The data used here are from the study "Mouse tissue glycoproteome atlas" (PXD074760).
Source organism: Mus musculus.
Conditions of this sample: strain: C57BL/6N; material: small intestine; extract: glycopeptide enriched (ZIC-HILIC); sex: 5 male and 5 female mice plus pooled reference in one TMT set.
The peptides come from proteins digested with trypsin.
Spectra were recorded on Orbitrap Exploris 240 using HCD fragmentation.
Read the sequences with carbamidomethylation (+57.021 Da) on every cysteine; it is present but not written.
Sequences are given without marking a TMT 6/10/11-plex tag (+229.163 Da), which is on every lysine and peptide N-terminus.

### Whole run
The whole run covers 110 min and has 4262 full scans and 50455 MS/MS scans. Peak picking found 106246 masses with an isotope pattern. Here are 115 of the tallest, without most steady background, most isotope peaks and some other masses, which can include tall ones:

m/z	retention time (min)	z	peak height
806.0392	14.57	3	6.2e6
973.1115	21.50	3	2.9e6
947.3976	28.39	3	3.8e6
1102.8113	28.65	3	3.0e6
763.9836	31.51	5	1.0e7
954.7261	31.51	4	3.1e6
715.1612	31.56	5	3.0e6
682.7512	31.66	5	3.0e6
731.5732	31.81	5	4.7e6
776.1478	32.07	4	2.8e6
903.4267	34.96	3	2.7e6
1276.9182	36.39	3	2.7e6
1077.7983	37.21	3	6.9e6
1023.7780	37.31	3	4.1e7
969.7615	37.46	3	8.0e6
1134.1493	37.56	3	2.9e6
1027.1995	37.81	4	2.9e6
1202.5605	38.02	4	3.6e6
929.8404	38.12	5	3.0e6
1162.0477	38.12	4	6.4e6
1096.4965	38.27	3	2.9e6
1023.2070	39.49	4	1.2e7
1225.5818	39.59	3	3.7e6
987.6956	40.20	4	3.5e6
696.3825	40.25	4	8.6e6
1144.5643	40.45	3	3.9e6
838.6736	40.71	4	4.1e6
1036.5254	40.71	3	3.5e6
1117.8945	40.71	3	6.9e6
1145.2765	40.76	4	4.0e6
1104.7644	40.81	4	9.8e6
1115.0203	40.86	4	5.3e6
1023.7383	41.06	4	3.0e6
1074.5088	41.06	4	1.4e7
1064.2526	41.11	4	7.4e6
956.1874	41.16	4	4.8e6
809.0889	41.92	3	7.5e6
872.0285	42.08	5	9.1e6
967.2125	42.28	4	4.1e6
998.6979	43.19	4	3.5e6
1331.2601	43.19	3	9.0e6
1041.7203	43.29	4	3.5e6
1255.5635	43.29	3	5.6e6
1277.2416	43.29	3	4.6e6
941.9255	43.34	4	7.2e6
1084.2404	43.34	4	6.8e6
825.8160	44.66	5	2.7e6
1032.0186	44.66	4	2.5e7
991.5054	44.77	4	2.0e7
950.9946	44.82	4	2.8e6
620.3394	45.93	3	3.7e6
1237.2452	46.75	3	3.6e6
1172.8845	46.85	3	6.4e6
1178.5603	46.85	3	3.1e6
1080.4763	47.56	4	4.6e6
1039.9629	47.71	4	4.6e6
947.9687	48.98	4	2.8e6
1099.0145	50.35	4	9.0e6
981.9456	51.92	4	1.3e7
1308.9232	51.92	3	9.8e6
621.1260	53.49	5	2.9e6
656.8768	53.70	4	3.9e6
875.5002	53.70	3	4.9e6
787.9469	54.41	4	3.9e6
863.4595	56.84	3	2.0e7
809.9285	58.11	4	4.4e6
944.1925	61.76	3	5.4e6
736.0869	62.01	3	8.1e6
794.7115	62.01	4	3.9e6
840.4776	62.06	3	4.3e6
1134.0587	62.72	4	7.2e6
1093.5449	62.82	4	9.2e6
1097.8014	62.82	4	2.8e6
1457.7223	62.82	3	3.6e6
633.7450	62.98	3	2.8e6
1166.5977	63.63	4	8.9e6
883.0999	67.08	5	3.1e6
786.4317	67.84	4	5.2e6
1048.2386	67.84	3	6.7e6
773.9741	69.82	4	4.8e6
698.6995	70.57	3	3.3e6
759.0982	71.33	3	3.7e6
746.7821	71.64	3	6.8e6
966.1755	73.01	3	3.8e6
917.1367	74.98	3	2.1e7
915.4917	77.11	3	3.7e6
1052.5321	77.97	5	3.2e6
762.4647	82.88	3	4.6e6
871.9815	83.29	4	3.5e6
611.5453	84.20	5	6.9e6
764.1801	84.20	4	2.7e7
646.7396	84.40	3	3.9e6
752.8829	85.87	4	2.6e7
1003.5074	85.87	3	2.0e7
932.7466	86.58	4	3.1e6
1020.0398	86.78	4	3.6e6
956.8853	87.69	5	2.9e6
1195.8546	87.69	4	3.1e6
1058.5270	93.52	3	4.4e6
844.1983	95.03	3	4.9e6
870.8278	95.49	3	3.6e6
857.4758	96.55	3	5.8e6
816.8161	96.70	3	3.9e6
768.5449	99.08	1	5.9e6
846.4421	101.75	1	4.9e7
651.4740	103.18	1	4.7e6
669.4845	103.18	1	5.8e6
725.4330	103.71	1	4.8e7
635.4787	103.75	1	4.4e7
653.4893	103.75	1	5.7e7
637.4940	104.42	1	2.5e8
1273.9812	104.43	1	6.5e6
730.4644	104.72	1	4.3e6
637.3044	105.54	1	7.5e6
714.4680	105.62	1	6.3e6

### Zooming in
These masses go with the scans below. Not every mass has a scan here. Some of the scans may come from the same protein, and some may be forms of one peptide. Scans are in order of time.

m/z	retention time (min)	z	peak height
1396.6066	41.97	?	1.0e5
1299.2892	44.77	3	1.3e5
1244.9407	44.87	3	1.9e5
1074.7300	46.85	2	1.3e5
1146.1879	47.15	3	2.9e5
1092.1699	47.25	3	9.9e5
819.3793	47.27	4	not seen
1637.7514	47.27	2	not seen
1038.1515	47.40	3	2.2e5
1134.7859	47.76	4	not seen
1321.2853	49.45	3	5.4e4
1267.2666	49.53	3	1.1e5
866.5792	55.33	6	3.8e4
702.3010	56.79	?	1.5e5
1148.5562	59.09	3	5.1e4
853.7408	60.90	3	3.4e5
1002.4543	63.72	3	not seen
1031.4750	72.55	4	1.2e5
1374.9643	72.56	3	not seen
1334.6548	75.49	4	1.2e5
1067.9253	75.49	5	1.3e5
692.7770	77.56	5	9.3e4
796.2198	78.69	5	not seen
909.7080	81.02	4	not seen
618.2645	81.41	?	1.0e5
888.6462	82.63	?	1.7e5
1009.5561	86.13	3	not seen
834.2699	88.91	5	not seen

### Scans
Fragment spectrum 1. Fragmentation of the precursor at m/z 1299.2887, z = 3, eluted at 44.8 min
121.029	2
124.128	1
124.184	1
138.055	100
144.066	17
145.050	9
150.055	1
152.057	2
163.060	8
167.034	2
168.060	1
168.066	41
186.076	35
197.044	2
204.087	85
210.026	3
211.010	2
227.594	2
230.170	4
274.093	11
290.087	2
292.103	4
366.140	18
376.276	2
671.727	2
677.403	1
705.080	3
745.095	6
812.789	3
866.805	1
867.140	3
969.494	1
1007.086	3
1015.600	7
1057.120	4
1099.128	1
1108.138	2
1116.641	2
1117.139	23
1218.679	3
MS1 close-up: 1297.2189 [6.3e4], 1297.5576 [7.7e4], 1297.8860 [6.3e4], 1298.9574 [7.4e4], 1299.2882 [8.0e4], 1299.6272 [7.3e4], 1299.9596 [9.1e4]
Candidates, best first: no peptide assigned

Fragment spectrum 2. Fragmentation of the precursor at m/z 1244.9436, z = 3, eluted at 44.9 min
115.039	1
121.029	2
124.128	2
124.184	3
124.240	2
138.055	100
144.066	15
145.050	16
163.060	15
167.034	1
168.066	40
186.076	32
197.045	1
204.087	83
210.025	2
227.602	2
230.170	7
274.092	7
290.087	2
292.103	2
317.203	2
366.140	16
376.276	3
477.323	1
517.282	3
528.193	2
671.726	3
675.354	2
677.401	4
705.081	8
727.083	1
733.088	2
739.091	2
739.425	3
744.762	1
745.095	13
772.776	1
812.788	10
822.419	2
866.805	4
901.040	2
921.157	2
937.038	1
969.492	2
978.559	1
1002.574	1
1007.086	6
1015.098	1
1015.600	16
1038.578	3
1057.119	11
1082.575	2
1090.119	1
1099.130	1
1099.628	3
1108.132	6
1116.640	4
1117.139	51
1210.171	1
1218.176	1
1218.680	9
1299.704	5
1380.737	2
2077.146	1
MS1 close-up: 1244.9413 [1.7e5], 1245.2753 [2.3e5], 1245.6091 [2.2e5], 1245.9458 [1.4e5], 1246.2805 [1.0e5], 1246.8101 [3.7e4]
Candidates, best first:
  SAEGTFFINKTK plus an N-glycan near 1703 Da; its composition is open 90%
Protein: Beta-hexosaminidase subunit alpha (Hexa, P29416)
Peak labels:
376.276: y1
477.323: y2
317.203: b1
517.282: b3
675.354: b5
822.419: b6
969.492: b7
1082.575: b8
138.055: HexNAc fragment oxonium
144.066: HexNAc fragment oxonium
168.066: HexNAc-2H2O oxonium
186.076: HexNAc-H2O oxonium
204.087: HexNAc oxonium
366.140: HexHexNAc oxonium
528.193: Hex2HexNAc oxonium
677.401: Y0^3
745.095: Y1^3
812.788: Y2^3
866.805: Y3^3
1015.600: Y0^2
1117.139: Y1^2
1218.680: Y2^2
1299.704: Y3^2
1380.737: Y4^2
230.170: intact tag

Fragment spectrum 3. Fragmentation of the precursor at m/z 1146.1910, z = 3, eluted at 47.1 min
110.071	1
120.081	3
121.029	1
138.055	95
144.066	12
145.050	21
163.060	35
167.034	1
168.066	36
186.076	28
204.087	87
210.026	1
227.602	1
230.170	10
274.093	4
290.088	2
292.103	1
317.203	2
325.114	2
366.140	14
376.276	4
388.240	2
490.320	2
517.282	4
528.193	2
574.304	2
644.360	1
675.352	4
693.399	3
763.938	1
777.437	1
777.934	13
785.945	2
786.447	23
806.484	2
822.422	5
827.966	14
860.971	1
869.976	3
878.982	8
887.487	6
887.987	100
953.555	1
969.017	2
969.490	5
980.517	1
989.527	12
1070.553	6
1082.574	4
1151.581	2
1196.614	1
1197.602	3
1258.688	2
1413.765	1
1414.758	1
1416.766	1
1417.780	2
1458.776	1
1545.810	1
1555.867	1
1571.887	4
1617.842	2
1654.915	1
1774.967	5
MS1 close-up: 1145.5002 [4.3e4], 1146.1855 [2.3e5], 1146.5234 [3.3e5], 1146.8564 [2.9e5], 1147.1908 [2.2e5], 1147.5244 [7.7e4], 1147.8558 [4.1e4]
Candidates, best first:
  SAEGTFFINK carrying about 1865 Da of N-glycan of unsettled composition 90%
Protein: Beta-hexosaminidase subunit alpha (Hexa, P29416)
Peak labels:
376.276: y1
490.320: y2
317.203: b1
388.240: b2
517.282: b3
574.304: b4
675.352: b5
822.422: b6
969.490: b7
1082.574: b8
1196.614: b9
138.055: HexNAc fragment oxonium
144.066: HexNAc fragment oxonium
168.066: HexNAc-2H2O oxonium
186.076: HexNAc-H2O oxonium
204.087: HexNAc oxonium
366.140: HexHexNAc oxonium
528.193: Hex2HexNAc oxonium
786.447: Y0^2
887.987: Y1^2
989.527: Y2^2
1070.553: Y3^2
1151.581: Y4^2
1571.887: Y0
1774.967: Y1
120.081: imm. F
230.170: intact tag

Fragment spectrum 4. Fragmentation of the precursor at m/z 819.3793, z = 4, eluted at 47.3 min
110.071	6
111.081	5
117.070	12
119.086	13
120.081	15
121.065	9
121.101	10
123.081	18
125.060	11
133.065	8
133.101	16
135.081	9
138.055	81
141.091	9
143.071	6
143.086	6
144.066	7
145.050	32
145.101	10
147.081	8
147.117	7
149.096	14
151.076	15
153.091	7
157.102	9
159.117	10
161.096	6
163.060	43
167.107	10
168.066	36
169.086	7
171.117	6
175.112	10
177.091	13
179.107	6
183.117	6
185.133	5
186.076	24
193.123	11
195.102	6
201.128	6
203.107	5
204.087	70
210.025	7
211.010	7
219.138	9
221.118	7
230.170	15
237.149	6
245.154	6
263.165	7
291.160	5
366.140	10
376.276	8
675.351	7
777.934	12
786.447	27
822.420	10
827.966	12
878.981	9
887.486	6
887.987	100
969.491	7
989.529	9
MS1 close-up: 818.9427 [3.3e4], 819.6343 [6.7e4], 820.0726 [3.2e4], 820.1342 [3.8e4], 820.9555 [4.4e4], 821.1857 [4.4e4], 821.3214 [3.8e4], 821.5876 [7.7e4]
Candidates, best first:
  SAEGTFFINK with an N-glycan of about 1703 Da, composition not settled 90%
Protein: Beta-hexosaminidase subunit alpha (Hexa, P29416)
Peak labels:
376.276: y1
675.351: b5
822.420: b6
969.491: b7
237.149: y2-17^2
138.055: HexNAc fragment oxonium
144.066: HexNAc fragment oxonium
168.066: HexNAc-2H2O oxonium
186.076: HexNAc-H2O oxonium
204.087: HexNAc oxonium
366.140: HexHexNAc oxonium
786.447: Y0^2
887.987: Y1^2
989.529: Y2^2
120.081: imm. F
230.170: intact tag

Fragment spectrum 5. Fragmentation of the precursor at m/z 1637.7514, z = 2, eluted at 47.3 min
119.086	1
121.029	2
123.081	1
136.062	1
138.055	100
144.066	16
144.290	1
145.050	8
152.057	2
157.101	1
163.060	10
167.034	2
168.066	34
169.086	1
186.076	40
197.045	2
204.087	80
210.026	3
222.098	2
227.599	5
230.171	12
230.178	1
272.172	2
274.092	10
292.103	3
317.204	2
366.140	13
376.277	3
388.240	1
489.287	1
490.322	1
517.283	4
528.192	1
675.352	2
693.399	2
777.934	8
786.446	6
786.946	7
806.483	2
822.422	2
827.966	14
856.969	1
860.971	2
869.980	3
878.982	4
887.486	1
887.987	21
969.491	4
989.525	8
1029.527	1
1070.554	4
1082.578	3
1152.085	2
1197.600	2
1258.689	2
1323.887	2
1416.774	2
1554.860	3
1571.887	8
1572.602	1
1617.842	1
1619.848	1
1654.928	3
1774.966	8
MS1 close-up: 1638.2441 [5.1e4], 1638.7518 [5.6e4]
Candidates, best first:
  SAEGTFFINK with an N-glycan of about 1703 Da, composition not settled 90%
Protein: Beta-hexosaminidase subunit alpha (Hexa, P29416)
Peak labels:
376.277: y1
490.322: y2
317.204: b1
388.240: b2
517.283: b3
675.352: b5
822.422: b6
969.491: b7
1082.578: b8
489.287: a3
138.055: HexNAc fragment oxonium
144.066: HexNAc fragment oxonium
168.066: HexNAc-2H2O oxonium
186.076: HexNAc-H2O oxonium
204.087: HexNAc oxonium
366.140: HexHexNAc oxonium
528.192: Hex2HexNAc oxonium
786.446: Y0^2
887.987: Y1^2
989.525: Y2^2
1070.554: Y3^2
1571.887: Y0
1774.966: Y1
230.171: intact tag
786.946: Y0^2 M+1

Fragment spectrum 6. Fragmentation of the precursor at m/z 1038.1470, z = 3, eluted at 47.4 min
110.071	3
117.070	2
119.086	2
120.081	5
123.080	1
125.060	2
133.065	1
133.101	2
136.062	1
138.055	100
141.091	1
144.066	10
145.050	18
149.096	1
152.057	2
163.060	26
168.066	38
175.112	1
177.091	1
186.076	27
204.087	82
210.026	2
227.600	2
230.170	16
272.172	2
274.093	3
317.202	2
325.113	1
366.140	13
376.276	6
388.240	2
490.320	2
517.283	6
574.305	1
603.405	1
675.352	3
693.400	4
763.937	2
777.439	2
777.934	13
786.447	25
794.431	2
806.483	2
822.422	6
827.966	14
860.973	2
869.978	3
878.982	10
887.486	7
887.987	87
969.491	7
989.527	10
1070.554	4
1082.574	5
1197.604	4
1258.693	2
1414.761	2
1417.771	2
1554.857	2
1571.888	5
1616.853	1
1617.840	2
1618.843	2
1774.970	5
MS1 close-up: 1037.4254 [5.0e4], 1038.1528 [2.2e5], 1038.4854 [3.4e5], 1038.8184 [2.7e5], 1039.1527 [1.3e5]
Candidates, best first:
  SAEGTFFIN(+1540.53)K 90%
Protein: Beta-hexosaminidase subunit alpha (Hexa, P29416)
Peak labels:
376.276: y1
490.320: y2
603.405: y3
317.202: b1
388.240: b2
517.283: b3
574.305: b4
675.352: b5
822.422: b6
969.491: b7
1082.574: b8
794.431: a6
138.055: HexNAc fragment oxonium
144.066: HexNAc fragment oxonium
168.066: HexNAc-2H2O oxonium
186.076: HexNAc-H2O oxonium
204.087: HexNAc oxonium
366.140: HexHexNAc oxonium
786.447: Y0^2
887.987: Y1^2
989.527: Y2^2
1070.554: Y3^2
1571.888: Y0
1774.970: Y1
120.081: imm. F
230.170: intact tag

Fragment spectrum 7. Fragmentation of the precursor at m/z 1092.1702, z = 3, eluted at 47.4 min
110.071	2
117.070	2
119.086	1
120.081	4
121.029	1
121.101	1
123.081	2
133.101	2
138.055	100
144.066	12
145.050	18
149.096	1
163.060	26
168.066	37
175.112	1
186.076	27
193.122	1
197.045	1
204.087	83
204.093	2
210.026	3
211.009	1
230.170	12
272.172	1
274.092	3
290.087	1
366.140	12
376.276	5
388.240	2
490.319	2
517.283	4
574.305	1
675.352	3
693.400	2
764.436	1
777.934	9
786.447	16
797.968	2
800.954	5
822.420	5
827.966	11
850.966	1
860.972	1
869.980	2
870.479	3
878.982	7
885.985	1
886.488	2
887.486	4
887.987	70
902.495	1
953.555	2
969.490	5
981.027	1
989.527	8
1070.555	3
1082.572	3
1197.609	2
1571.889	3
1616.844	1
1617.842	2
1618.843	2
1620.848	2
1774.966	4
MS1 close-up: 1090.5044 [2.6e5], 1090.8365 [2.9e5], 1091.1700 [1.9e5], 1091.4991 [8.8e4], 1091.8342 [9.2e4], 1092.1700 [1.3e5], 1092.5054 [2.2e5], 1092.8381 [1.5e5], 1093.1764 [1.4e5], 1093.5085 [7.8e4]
Candidates, best first:
  SAEGTFFINK carrying about 1703 Da of N-glycan of unsettled composition 90%
Protein: Beta-hexosaminidase subunit alpha (Hexa, P29416)
Peak labels:
376.276: y1
490.319: y2
388.240: b2
517.283: b3
574.305: b4
675.352: b5
822.420: b6
969.490: b7
1082.572: b8
138.055: HexNAc fragment oxonium
144.066: HexNAc fragment oxonium
168.066: HexNAc-2H2O oxonium
186.076: HexNAc-H2O oxonium
204.087: HexNAc oxonium
366.140: HexHexNAc oxonium
786.447: Y0^2
887.987: Y1^2
989.527: Y2^2
1070.555: Y3^2
1571.889: Y0
1774.966: Y1
120.081: imm. F
230.170: intact tag

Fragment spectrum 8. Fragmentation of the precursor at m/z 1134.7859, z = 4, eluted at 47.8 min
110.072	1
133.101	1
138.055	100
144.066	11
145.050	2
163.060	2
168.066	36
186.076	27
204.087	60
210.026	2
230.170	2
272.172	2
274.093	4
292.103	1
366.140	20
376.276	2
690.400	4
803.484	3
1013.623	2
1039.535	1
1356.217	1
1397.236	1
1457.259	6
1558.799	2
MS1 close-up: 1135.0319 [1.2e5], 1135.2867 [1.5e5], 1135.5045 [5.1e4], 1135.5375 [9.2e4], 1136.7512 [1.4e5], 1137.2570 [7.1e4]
Candidates, best first:
  DSSVRNVTCSTFNPILGQEK with an N-glycan of about 1826 Da, composition not settled 90%
Protein: Butyrophilin-like 6 (Btnl6, A2CG22)
Peak labels:
376.276: y1
690.400: y4
803.484: y5
1013.623: y7
1039.535: b17^2
138.055: HexNAc fragment oxonium
144.066: HexNAc fragment oxonium
168.066: HexNAc-2H2O oxonium
186.076: HexNAc-H2O oxonium
204.087: HexNAc oxonium
366.140: HexHexNAc oxonium
1457.259: Y1^2
1558.799: Y2^2
230.170: intact tag

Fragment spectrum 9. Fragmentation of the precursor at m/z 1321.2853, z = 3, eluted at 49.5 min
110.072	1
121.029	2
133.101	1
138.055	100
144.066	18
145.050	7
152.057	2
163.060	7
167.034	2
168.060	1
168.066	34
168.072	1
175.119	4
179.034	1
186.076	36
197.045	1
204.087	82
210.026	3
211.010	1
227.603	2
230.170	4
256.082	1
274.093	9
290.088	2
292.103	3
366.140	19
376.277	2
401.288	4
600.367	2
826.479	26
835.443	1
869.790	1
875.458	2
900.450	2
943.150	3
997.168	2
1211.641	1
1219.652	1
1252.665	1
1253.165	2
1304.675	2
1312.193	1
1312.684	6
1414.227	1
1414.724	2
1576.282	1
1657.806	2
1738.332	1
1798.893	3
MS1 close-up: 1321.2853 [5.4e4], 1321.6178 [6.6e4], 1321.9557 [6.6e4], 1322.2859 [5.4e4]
Candidates, best first:
  AYVFERNQSVGDPNVDLIR with an N-glycan of about 1541 Da, composition not settled 90%
Protein: Lysosome membrane protein 2 (Scarb2, O35114)
Peak labels:
175.119: y1
401.288: y3
826.479: y7
1312.684: y12
1219.652: b8-18
138.055: HexNAc fragment oxonium
144.066: HexNAc fragment oxonium
168.066: HexNAc-2H2O oxonium
186.076: HexNAc-H2O oxonium
204.087: HexNAc oxonium
366.140: HexHexNAc oxonium
875.458: Y1^3
943.150: Y2^3
997.168: Y3^3
1414.227: Y2^2
1576.282: Y4^2
230.170: intact tag
1414.724: Y2^2 M+1

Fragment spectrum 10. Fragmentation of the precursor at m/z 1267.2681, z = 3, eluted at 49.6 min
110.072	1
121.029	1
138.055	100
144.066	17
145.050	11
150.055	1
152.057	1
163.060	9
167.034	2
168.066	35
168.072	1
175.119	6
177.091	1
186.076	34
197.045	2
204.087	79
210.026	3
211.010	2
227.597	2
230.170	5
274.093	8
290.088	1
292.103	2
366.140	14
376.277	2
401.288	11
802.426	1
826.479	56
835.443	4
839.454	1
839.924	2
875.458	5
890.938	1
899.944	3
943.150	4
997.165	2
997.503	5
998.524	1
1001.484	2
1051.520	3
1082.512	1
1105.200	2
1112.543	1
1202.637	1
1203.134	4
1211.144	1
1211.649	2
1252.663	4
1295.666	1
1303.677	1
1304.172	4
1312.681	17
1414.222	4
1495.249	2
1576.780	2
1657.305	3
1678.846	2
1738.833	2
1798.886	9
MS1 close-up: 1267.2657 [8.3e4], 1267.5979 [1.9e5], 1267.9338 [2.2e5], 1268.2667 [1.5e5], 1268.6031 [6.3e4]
Candidates, best first:
  AYVFERNQSVGDPNVDLIR carrying about 1379 Da of N-glycan of unsettled composition 90%
Protein: Lysosome membrane protein 2 (Scarb2, O35114)
Peak labels:
175.119: y1
401.288: y3
826.479: y7
998.524: y9
1312.681: y12
839.454: b5
1295.666: y12-17
138.055: HexNAc fragment oxonium
144.066: HexNAc fragment oxonium
168.066: HexNAc-2H2O oxonium
186.076: HexNAc-H2O oxonium
204.087: HexNAc oxonium
366.140: HexHexNAc oxonium
875.458: Y1^3
943.150: Y2^3
997.165: Y3^3
1105.200: Y5^3
1211.144: Y0^2
1414.222: Y2^2
1495.249: Y3^2
1657.305: Y5^2
230.170: intact tag
997.503: Y3^3 M+1
1211.649: Y0^2 M+1

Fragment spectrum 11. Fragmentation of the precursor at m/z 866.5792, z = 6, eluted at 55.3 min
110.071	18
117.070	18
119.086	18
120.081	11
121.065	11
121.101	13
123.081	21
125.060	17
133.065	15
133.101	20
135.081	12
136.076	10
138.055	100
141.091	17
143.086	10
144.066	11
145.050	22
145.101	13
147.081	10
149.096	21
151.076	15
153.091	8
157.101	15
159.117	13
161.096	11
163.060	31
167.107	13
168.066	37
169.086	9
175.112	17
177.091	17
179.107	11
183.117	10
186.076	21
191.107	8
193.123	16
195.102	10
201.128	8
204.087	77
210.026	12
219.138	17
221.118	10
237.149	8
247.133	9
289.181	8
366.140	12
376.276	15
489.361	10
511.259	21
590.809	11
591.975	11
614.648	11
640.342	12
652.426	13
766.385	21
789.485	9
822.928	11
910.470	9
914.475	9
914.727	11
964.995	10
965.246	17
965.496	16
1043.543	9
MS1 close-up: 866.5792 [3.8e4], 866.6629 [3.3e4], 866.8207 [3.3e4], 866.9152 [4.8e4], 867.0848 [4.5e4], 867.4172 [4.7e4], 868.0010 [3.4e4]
Candidates, best first: unknown

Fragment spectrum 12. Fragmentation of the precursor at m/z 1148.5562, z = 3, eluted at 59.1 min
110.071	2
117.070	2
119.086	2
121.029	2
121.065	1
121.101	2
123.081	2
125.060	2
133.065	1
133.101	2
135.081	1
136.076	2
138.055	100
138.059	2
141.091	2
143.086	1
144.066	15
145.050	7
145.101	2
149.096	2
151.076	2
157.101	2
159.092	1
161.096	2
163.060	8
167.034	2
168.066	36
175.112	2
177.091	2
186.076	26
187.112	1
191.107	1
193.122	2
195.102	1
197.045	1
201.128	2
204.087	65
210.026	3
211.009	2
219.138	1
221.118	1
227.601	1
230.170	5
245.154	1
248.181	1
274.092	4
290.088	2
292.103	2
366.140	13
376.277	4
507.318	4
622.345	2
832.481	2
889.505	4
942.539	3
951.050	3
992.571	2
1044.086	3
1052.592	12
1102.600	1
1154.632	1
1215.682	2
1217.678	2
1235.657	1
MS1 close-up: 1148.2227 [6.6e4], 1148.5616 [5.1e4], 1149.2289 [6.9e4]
Candidates, best first: none found

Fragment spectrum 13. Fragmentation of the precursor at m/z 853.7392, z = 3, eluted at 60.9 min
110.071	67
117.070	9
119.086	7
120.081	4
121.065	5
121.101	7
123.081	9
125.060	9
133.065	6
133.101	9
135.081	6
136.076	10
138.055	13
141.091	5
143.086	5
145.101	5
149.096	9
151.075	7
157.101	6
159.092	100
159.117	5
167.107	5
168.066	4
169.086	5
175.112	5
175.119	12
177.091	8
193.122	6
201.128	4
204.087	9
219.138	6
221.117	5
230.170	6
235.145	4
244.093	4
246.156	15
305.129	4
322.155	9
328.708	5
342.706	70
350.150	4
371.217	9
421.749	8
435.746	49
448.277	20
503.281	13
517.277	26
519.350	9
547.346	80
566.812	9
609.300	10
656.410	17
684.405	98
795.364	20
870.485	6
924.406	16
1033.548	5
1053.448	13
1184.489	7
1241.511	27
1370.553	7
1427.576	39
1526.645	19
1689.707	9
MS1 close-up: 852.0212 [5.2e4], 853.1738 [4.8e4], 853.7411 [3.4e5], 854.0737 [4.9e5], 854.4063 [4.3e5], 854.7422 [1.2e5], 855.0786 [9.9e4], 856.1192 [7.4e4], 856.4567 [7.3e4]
Candidates, best first:
  AFVHWYVGEGMEEGEFSEAR 99%
Protein: Tubulin alpha-1A chain (Tuba1a, P68369) (or a close relative)
Peak labels:
175.119: y1
246.156: y2
609.300: y5
795.364: y7
924.406: y8
1053.448: y9
1184.489: y10
1241.511: y11
1370.553: y12
1427.576: y13
1526.645: y14
1689.707: y15
448.277: b2
547.346: b3
684.405: b4
342.706: b4^2
870.485: b5
435.746: b5^2
1033.548: b6
517.277: b6^2
566.812: b7^2
519.350: a3
656.410: a4
244.093: internal-GEG
322.155: internal-WY-28
350.150: internal-WY
110.071: imm. H
120.081: imm. F
136.076: imm. Y
159.092: imm. W
230.170: intact tag

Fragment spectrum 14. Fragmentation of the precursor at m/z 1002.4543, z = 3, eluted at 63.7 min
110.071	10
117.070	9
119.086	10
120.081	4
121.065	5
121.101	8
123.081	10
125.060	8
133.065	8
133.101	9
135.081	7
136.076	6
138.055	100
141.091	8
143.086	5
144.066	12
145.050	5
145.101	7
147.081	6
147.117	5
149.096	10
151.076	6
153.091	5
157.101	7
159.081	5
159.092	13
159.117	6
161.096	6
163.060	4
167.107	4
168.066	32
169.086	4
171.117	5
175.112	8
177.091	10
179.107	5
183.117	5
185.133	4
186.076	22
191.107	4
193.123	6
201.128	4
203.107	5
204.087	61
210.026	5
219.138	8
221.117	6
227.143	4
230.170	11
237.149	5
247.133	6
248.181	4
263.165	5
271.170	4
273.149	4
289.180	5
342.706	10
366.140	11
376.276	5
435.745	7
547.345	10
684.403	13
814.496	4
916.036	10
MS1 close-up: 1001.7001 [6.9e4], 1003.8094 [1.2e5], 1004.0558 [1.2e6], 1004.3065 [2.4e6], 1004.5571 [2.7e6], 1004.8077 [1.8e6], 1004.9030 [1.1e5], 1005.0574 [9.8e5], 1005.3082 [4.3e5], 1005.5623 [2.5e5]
Candidates, best first:
  AFVHWYVGEGMEEGEFSEAREDMA 35%
  anything else 65%
Protein: Tubulin alpha-1A chain (Tuba1a, P68369) (or a close relative), if the peptide is right
Peak labels:
547.345: b3
684.403: b4
342.706: b4^2
435.745: b5^2
110.071: imm. H
120.081: imm. F
136.076: imm. Y
159.092: imm. W
230.170: intact tag

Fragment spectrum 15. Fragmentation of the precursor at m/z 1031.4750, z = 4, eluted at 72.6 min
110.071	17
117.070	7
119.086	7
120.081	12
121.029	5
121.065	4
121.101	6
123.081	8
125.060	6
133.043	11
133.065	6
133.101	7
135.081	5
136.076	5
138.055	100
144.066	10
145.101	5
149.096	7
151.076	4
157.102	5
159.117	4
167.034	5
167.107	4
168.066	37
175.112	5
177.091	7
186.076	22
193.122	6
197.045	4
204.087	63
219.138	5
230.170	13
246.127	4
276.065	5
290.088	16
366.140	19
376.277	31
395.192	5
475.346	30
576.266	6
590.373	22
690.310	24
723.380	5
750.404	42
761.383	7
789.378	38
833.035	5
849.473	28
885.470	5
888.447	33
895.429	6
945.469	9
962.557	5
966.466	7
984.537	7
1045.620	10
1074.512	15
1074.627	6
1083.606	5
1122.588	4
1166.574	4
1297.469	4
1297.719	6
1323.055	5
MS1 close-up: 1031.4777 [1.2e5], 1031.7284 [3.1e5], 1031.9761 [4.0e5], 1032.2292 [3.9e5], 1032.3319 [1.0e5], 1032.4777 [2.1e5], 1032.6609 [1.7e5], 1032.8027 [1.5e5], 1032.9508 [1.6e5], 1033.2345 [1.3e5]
Candidates, best first:
  CGENVVGEGTGCTAMDQVFHVDCFTCIVCDVK 90%
Protein: Lipoma-preferred partner homolog (Lpp, Q8BFW7)
Peak labels:
376.277: y1
475.346: y2
590.373: y3
750.404: y4
849.473: y5
962.557: y6
1122.588: y7
576.266: b3
690.310: b4
789.378: b5
888.447: b6
945.469: b7
1074.512: b8
761.383: a5
110.071: imm. H
120.081: imm. F
133.043: imm. C(cam)
230.170: intact tag

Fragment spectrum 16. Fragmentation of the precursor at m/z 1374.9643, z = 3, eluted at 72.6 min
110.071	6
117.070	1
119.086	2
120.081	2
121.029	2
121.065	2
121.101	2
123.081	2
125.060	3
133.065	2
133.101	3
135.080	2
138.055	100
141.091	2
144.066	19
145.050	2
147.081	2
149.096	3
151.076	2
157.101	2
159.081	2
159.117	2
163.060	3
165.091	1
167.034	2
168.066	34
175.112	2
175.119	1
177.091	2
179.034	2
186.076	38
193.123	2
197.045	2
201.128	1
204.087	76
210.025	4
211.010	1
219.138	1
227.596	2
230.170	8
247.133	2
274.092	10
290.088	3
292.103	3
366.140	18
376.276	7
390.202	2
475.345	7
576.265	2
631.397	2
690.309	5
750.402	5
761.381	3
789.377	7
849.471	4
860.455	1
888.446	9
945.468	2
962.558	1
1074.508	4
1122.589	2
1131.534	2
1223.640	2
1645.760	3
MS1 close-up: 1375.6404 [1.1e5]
Same neutral mass as scan 15, in a different charge state and at about the same time. Shared peaks include scan 15's b7, b8, y1, y2, y4, y5, y6 and y7.
Candidates, best first:
  CGENVVGEGTGCTAMDQVFHVDCFTCIVCDVK 99%
Protein: Lipoma-preferred partner homolog (Lpp, Q8BFW7)
Peak labels:
376.276: y1
475.345: y2
750.402: y4
849.471: y5
962.558: y6
1122.589: y7
1223.640: y8
1645.760: y11
390.202: b1
576.265: b3
690.309: b4
789.377: b5
888.446: b6
945.468: b7
1074.508: b8
1131.534: b9
761.381: a5
860.455: a6
110.071: imm. H
120.081: imm. F
230.170: intact tag

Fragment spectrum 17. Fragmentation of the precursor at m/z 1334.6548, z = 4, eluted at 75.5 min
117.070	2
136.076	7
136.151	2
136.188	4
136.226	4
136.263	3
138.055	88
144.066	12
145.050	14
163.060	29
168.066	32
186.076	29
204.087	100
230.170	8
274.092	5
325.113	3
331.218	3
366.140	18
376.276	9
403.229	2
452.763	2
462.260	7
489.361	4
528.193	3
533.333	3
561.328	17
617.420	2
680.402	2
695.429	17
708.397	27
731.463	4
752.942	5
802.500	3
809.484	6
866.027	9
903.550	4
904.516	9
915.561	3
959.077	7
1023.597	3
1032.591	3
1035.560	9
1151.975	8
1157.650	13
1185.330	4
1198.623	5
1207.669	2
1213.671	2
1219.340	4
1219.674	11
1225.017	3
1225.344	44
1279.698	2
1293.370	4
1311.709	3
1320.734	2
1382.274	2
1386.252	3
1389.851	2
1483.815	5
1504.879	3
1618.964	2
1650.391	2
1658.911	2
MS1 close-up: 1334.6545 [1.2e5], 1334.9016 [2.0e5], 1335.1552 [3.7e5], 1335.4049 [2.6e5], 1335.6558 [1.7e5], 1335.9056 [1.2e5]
Candidates, best first:
  TMVFPVMYLNESVLIDKETANQLK carrying about 1865 Da of N-glycan of unsettled composition 90%
Protein: Lysosome membrane protein 2 (Scarb2, O35114)
Peak labels:
376.276: y1
489.361: y2
617.420: y3
731.463: y4
802.500: y5
903.550: y6
1032.591: y7
1389.851: y8
695.429: y8^2
1504.879: y9
752.942: y9^2
809.484: y10^2
866.027: y11^2
915.561: y12^2
959.077: y13^2
1023.597: y14^2
1382.274: y20^2
331.218: b1
462.260: b2
561.328: b3
708.397: b4
904.516: b6
1035.560: b7
1198.623: b8
1311.709: b9
533.333: a3
680.402: a4
138.055: HexNAc fragment oxonium
144.066: HexNAc fragment oxonium
168.066: HexNAc-2H2O oxonium
186.076: HexNAc-H2O oxonium
204.087: HexNAc oxonium
366.140: HexHexNAc oxonium
528.193: Hex2HexNAc oxonium
1157.650: Y0^3
1225.344: Y1^3
136.076: imm. Y
230.170: intact tag

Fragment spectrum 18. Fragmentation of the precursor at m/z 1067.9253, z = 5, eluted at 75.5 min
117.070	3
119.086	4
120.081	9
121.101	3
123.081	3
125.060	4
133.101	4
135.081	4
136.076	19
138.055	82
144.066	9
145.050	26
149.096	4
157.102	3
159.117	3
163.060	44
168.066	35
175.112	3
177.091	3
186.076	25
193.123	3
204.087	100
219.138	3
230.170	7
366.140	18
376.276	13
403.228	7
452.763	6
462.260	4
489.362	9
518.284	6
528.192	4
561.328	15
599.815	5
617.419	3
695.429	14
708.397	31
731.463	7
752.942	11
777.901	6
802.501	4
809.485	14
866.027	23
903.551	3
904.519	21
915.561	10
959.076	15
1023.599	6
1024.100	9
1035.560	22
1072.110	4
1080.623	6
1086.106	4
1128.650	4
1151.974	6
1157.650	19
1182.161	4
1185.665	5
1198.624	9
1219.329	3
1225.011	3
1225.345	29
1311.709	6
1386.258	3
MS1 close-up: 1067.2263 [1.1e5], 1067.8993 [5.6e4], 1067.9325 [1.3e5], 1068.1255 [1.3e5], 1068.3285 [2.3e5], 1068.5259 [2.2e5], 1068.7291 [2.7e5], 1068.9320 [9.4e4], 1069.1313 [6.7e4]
Candidates, best first:
  TMVFPVMYLNESVLIDKETANQLK with an N-glycan of about 1865 Da, composition not settled 90%
Protein: Lysosome membrane protein 2 (Scarb2, O35114)
Peak labels:
376.276: y1
489.362: y2
617.419: y3
731.463: y4
802.501: y5
903.551: y6
695.429: y8^2
752.942: y9^2
809.485: y10^2
866.027: y11^2
915.561: y12^2
959.076: y13^2
1023.599: y14^2
1080.623: y15^2
462.260: b2
561.328: b3
708.397: b4
904.519: b6
1035.560: b7
1198.624: b8
1311.709: b9
1072.110: y15-17^2
1128.650: y16-17^2
138.055: HexNAc fragment oxonium
144.066: HexNAc fragment oxonium
168.066: HexNAc-2H2O oxonium
186.076: HexNAc-H2O oxonium
204.087: HexNAc oxonium
366.140: HexHexNAc oxonium
528.192: Hex2HexNAc oxonium
1157.650: Y0^3
1225.345: Y1^3
120.081: imm. F
136.076: imm. Y
230.170: intact tag
1024.100: y14^2 M+1

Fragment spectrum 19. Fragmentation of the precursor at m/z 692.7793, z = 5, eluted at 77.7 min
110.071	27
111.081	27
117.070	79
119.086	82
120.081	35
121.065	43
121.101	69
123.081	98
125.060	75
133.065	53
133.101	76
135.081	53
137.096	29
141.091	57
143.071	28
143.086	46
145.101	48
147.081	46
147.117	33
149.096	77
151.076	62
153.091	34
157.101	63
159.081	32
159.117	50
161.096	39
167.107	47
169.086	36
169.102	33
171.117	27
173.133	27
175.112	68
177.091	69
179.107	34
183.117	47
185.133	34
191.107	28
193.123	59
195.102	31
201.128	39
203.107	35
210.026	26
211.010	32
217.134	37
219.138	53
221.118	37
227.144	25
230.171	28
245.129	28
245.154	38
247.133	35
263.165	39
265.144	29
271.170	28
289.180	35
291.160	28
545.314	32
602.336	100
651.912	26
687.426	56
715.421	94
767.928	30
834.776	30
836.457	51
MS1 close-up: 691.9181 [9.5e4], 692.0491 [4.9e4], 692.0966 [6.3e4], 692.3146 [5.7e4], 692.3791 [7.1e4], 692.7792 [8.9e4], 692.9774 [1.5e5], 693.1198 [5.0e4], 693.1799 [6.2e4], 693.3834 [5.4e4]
Candidates, best first:
  SLDGIPFTVDACGLIHCIEDFHKK 60%
  anything else 40%
Protein: Lipoma-preferred partner homolog (Lpp, Q8BFW7), if the peptide is right
Peak labels:
767.928: y8^2
836.457: y9^2
545.314: b3
602.336: b4
715.421: b5
687.426: a5
110.071: imm. H
120.081: imm. F
230.171: intact tag

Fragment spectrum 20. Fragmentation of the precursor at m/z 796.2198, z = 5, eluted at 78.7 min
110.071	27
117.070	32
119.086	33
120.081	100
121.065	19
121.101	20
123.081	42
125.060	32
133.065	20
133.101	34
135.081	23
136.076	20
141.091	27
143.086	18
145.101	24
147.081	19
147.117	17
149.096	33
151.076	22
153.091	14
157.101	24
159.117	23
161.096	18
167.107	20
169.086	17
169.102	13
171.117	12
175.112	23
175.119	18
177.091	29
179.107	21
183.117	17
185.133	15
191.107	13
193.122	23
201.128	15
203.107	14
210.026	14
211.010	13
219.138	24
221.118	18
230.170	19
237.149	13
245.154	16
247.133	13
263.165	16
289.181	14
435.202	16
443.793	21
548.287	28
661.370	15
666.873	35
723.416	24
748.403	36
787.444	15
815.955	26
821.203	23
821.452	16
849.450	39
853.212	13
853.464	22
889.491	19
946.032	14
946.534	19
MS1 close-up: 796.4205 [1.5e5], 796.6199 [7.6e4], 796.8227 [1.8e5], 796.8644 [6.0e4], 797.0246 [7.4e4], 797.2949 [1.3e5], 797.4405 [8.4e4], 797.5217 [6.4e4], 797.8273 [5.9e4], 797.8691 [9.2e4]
Candidates, best first:
  KLADQCTGLQGFLVFHSFGGGTGSGFTSLLMER 90%
Protein: Tubulin alpha-1A chain (Tuba1a, P68369) (or a close relative)
Peak labels:
175.119: y1
435.202: y3
548.287: y4
661.370: y5
748.403: y6
849.450: y7
443.793: b4^2
666.873: b8^2
723.416: b9^2
787.444: b10^2
815.955: b11^2
889.491: b12^2
946.032: b13^2
110.071: imm. H
120.081: imm. F
230.170: intact tag
946.534: b13^2 M+1

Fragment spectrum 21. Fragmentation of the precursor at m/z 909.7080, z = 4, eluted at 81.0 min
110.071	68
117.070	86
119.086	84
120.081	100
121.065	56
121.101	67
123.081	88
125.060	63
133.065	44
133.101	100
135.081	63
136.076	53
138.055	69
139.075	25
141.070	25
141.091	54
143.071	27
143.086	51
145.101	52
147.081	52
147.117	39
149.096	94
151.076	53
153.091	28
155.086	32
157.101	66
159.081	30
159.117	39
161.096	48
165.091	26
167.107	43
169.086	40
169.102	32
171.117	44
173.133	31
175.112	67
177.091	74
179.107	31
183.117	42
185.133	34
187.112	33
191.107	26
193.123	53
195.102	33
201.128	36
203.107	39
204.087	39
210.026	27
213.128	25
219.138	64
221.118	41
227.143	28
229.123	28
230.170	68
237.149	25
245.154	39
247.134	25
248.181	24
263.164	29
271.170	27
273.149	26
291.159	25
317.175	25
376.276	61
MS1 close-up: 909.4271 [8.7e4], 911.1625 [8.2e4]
Candidates, best first:
  LADQCTGLQGFLVFHSFGGGTGSGFTSLLM(+15.99)ER 60%
  QNVTIM(+15.99)DHHTASESFMKHMQNEYRAR 10%
  anything else 30%
Different peptides fit this precursor.
Protein: Tubulin alpha-1A chain (Tuba1a, P68369) (or a close relative), if the peptide is right
Peak labels under the best match:
110.071: imm. H
120.081: imm. F
230.170: intact tag

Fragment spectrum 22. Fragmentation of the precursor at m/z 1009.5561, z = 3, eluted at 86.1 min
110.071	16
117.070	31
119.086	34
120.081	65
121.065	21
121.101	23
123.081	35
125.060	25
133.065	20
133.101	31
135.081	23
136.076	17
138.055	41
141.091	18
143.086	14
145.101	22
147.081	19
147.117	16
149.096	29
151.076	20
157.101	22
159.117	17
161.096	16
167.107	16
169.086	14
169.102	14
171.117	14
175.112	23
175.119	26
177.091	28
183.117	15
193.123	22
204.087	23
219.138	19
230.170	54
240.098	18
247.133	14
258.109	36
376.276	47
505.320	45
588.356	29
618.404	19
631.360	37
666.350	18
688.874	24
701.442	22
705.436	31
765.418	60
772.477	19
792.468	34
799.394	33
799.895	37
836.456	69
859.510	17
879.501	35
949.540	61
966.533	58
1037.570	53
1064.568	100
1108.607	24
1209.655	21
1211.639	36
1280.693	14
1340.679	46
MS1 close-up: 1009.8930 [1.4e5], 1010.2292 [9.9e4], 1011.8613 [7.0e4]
Candidates, best first:
  GTTVIASLTSVLYDDKEFLNPER 85%
  anything else 15%
Protein: unspecific monooxygenase (Cyp2c66, Q5GLZ0)
Peak labels:
175.119: y1
631.360: y8^2
688.874: y9^2
588.356: b4
701.442: b5
772.477: b6
859.510: b7
1211.639: y19-17^2
120.081: imm. F
136.076: imm. Y
230.170: intact tag

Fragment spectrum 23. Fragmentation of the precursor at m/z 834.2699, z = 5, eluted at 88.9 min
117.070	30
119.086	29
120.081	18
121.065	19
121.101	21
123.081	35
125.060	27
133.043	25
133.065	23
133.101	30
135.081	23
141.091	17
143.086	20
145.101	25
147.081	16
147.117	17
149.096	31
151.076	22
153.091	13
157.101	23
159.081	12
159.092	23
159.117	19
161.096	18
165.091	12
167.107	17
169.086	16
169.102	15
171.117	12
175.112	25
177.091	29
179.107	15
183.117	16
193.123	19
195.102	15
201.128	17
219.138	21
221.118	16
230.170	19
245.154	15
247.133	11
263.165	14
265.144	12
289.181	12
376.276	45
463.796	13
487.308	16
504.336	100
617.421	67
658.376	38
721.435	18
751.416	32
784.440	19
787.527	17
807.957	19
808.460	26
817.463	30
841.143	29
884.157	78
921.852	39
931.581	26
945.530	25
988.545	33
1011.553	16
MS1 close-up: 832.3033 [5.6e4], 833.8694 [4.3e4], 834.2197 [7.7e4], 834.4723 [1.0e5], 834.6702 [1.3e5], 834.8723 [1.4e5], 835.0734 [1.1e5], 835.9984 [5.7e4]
Candidates, best first:
  KPNQPYEWISYKEVAELAECIGSGLIQK 99%
Protein: Long-chain-fatty-acid--CoA ligase 1 (Acsl1, P41216)
Peak labels:
376.276: y1
504.336: y2
617.421: y3
787.527: y5
931.581: y7
463.796: b4^2
658.376: b7^2
751.416: b8^2
807.957: b9^2
784.440: b13^3
817.463: b14^3
841.143: b15^3
884.157: b16^3
921.852: b17^3
945.530: b18^3
988.545: b19^3
487.308: y2-17
133.043: imm. C(cam)
159.092: imm. W
230.170: intact tag
808.460: b9^2 M+1

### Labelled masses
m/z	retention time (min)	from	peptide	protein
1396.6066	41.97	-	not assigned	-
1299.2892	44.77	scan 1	not assigned	-
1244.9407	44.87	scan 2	SAEGTFFINKTK, glycosylated (about 1703 Da of glycan, composition uncertain)	Hexa
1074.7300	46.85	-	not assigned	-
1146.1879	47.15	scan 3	SAEGTFFINK carrying about 1865 Da of N-glycan of unsettled composition	Hexa
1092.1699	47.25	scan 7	SAEGTFFINK with an N-glycan of about 1703 Da, composition not settled	Hexa
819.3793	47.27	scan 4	SAEGTFFINK carrying about 1703 Da of N-glycan of unsettled composition	Hexa
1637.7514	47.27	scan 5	SAEGTFFINK plus an N-glycan near 1703 Da; its composition is open	Hexa
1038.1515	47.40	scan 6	SAEGTFFIN(+1540.53)K	Hexa
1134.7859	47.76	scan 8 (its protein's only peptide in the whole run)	DSSVRNVTCSTFNPILGQEK plus an N-glycan near 1826 Da; its composition is open	Btnl6 (rests on one peptide)
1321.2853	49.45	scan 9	AYVFERNQSVGDPNVDLIR with an N-glycan of about 1541 Da, composition not settled	Scarb2
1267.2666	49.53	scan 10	AYVFERNQSVGDPNVDLIR plus an N-glycan near 1379 Da; its composition is open	Scarb2
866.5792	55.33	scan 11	not assigned	-
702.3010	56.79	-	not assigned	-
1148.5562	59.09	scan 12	not assigned	-
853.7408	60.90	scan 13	AFVHWYVGEGMEEGEFSEAR	Tuba1a (or a close relative)
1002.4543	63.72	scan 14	AFVHWYVGEGMEEGEFSEAREDMA (only a guess)	Tuba1a (or a close relative), if the peptide is right
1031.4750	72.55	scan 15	CGENVVGEGTGCTAMDQVFHVDCFTCIVCDVK	Lpp
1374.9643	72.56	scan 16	CGENVVGEGTGCTAMDQVFHVDCFTCIVCDVK	Lpp
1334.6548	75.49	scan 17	TMVFPVMYLNESVLIDKETANQLK, glycosylated (about 1865 Da of glycan, composition uncertain)	Scarb2
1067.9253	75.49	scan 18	TMVFPVMYLNESVLIDKETANQLK carrying about 1865 Da of N-glycan of unsettled composition	Scarb2
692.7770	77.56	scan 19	SLDGIPFTVDACGLIHCIEDFHKK (uncertain)	Lpp, if the peptide is right
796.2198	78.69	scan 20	KLADQCTGLQGFLVFHSFGGGTGSGFTSLLMER	Tuba1a (or a close relative)
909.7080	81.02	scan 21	LADQCTGLQGFLVFHSFGGGTGSGFTSLLM(+15.99)ER (uncertain)	Tuba1a (or a close relative), if the peptide is right
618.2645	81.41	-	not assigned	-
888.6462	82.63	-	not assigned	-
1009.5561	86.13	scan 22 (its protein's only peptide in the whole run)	GTTVIASLTSVLYDDKEFLNPER	Cyp2c66 (rests on one peptide)
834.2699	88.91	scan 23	KPNQPYEWISYKEVAELAECIGSGLIQK	Acsl1

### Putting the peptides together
- Scans 2, 3, 4, 5, 6 and 7: 2 peptides of Beta-hexosaminidase subunit alpha (Hexa, P29416). These scans cover residues 149-160 of its 528 residues.
- Scans 9, 10, 17 and 18: 2 peptides of Lysosome membrane protein 2 (Scarb2, O35114). These scans cover residues 116-134 and 403-426 of its 478 residues.
- Scans 13 and 20: 2 peptides of Tubulin alpha-1A chain (Tuba1a, P68369). These scans cover residues 124-156 and 403-422 of its 451 residues. Each could also come from a close relative. Scans 14 and 21 may belong here too.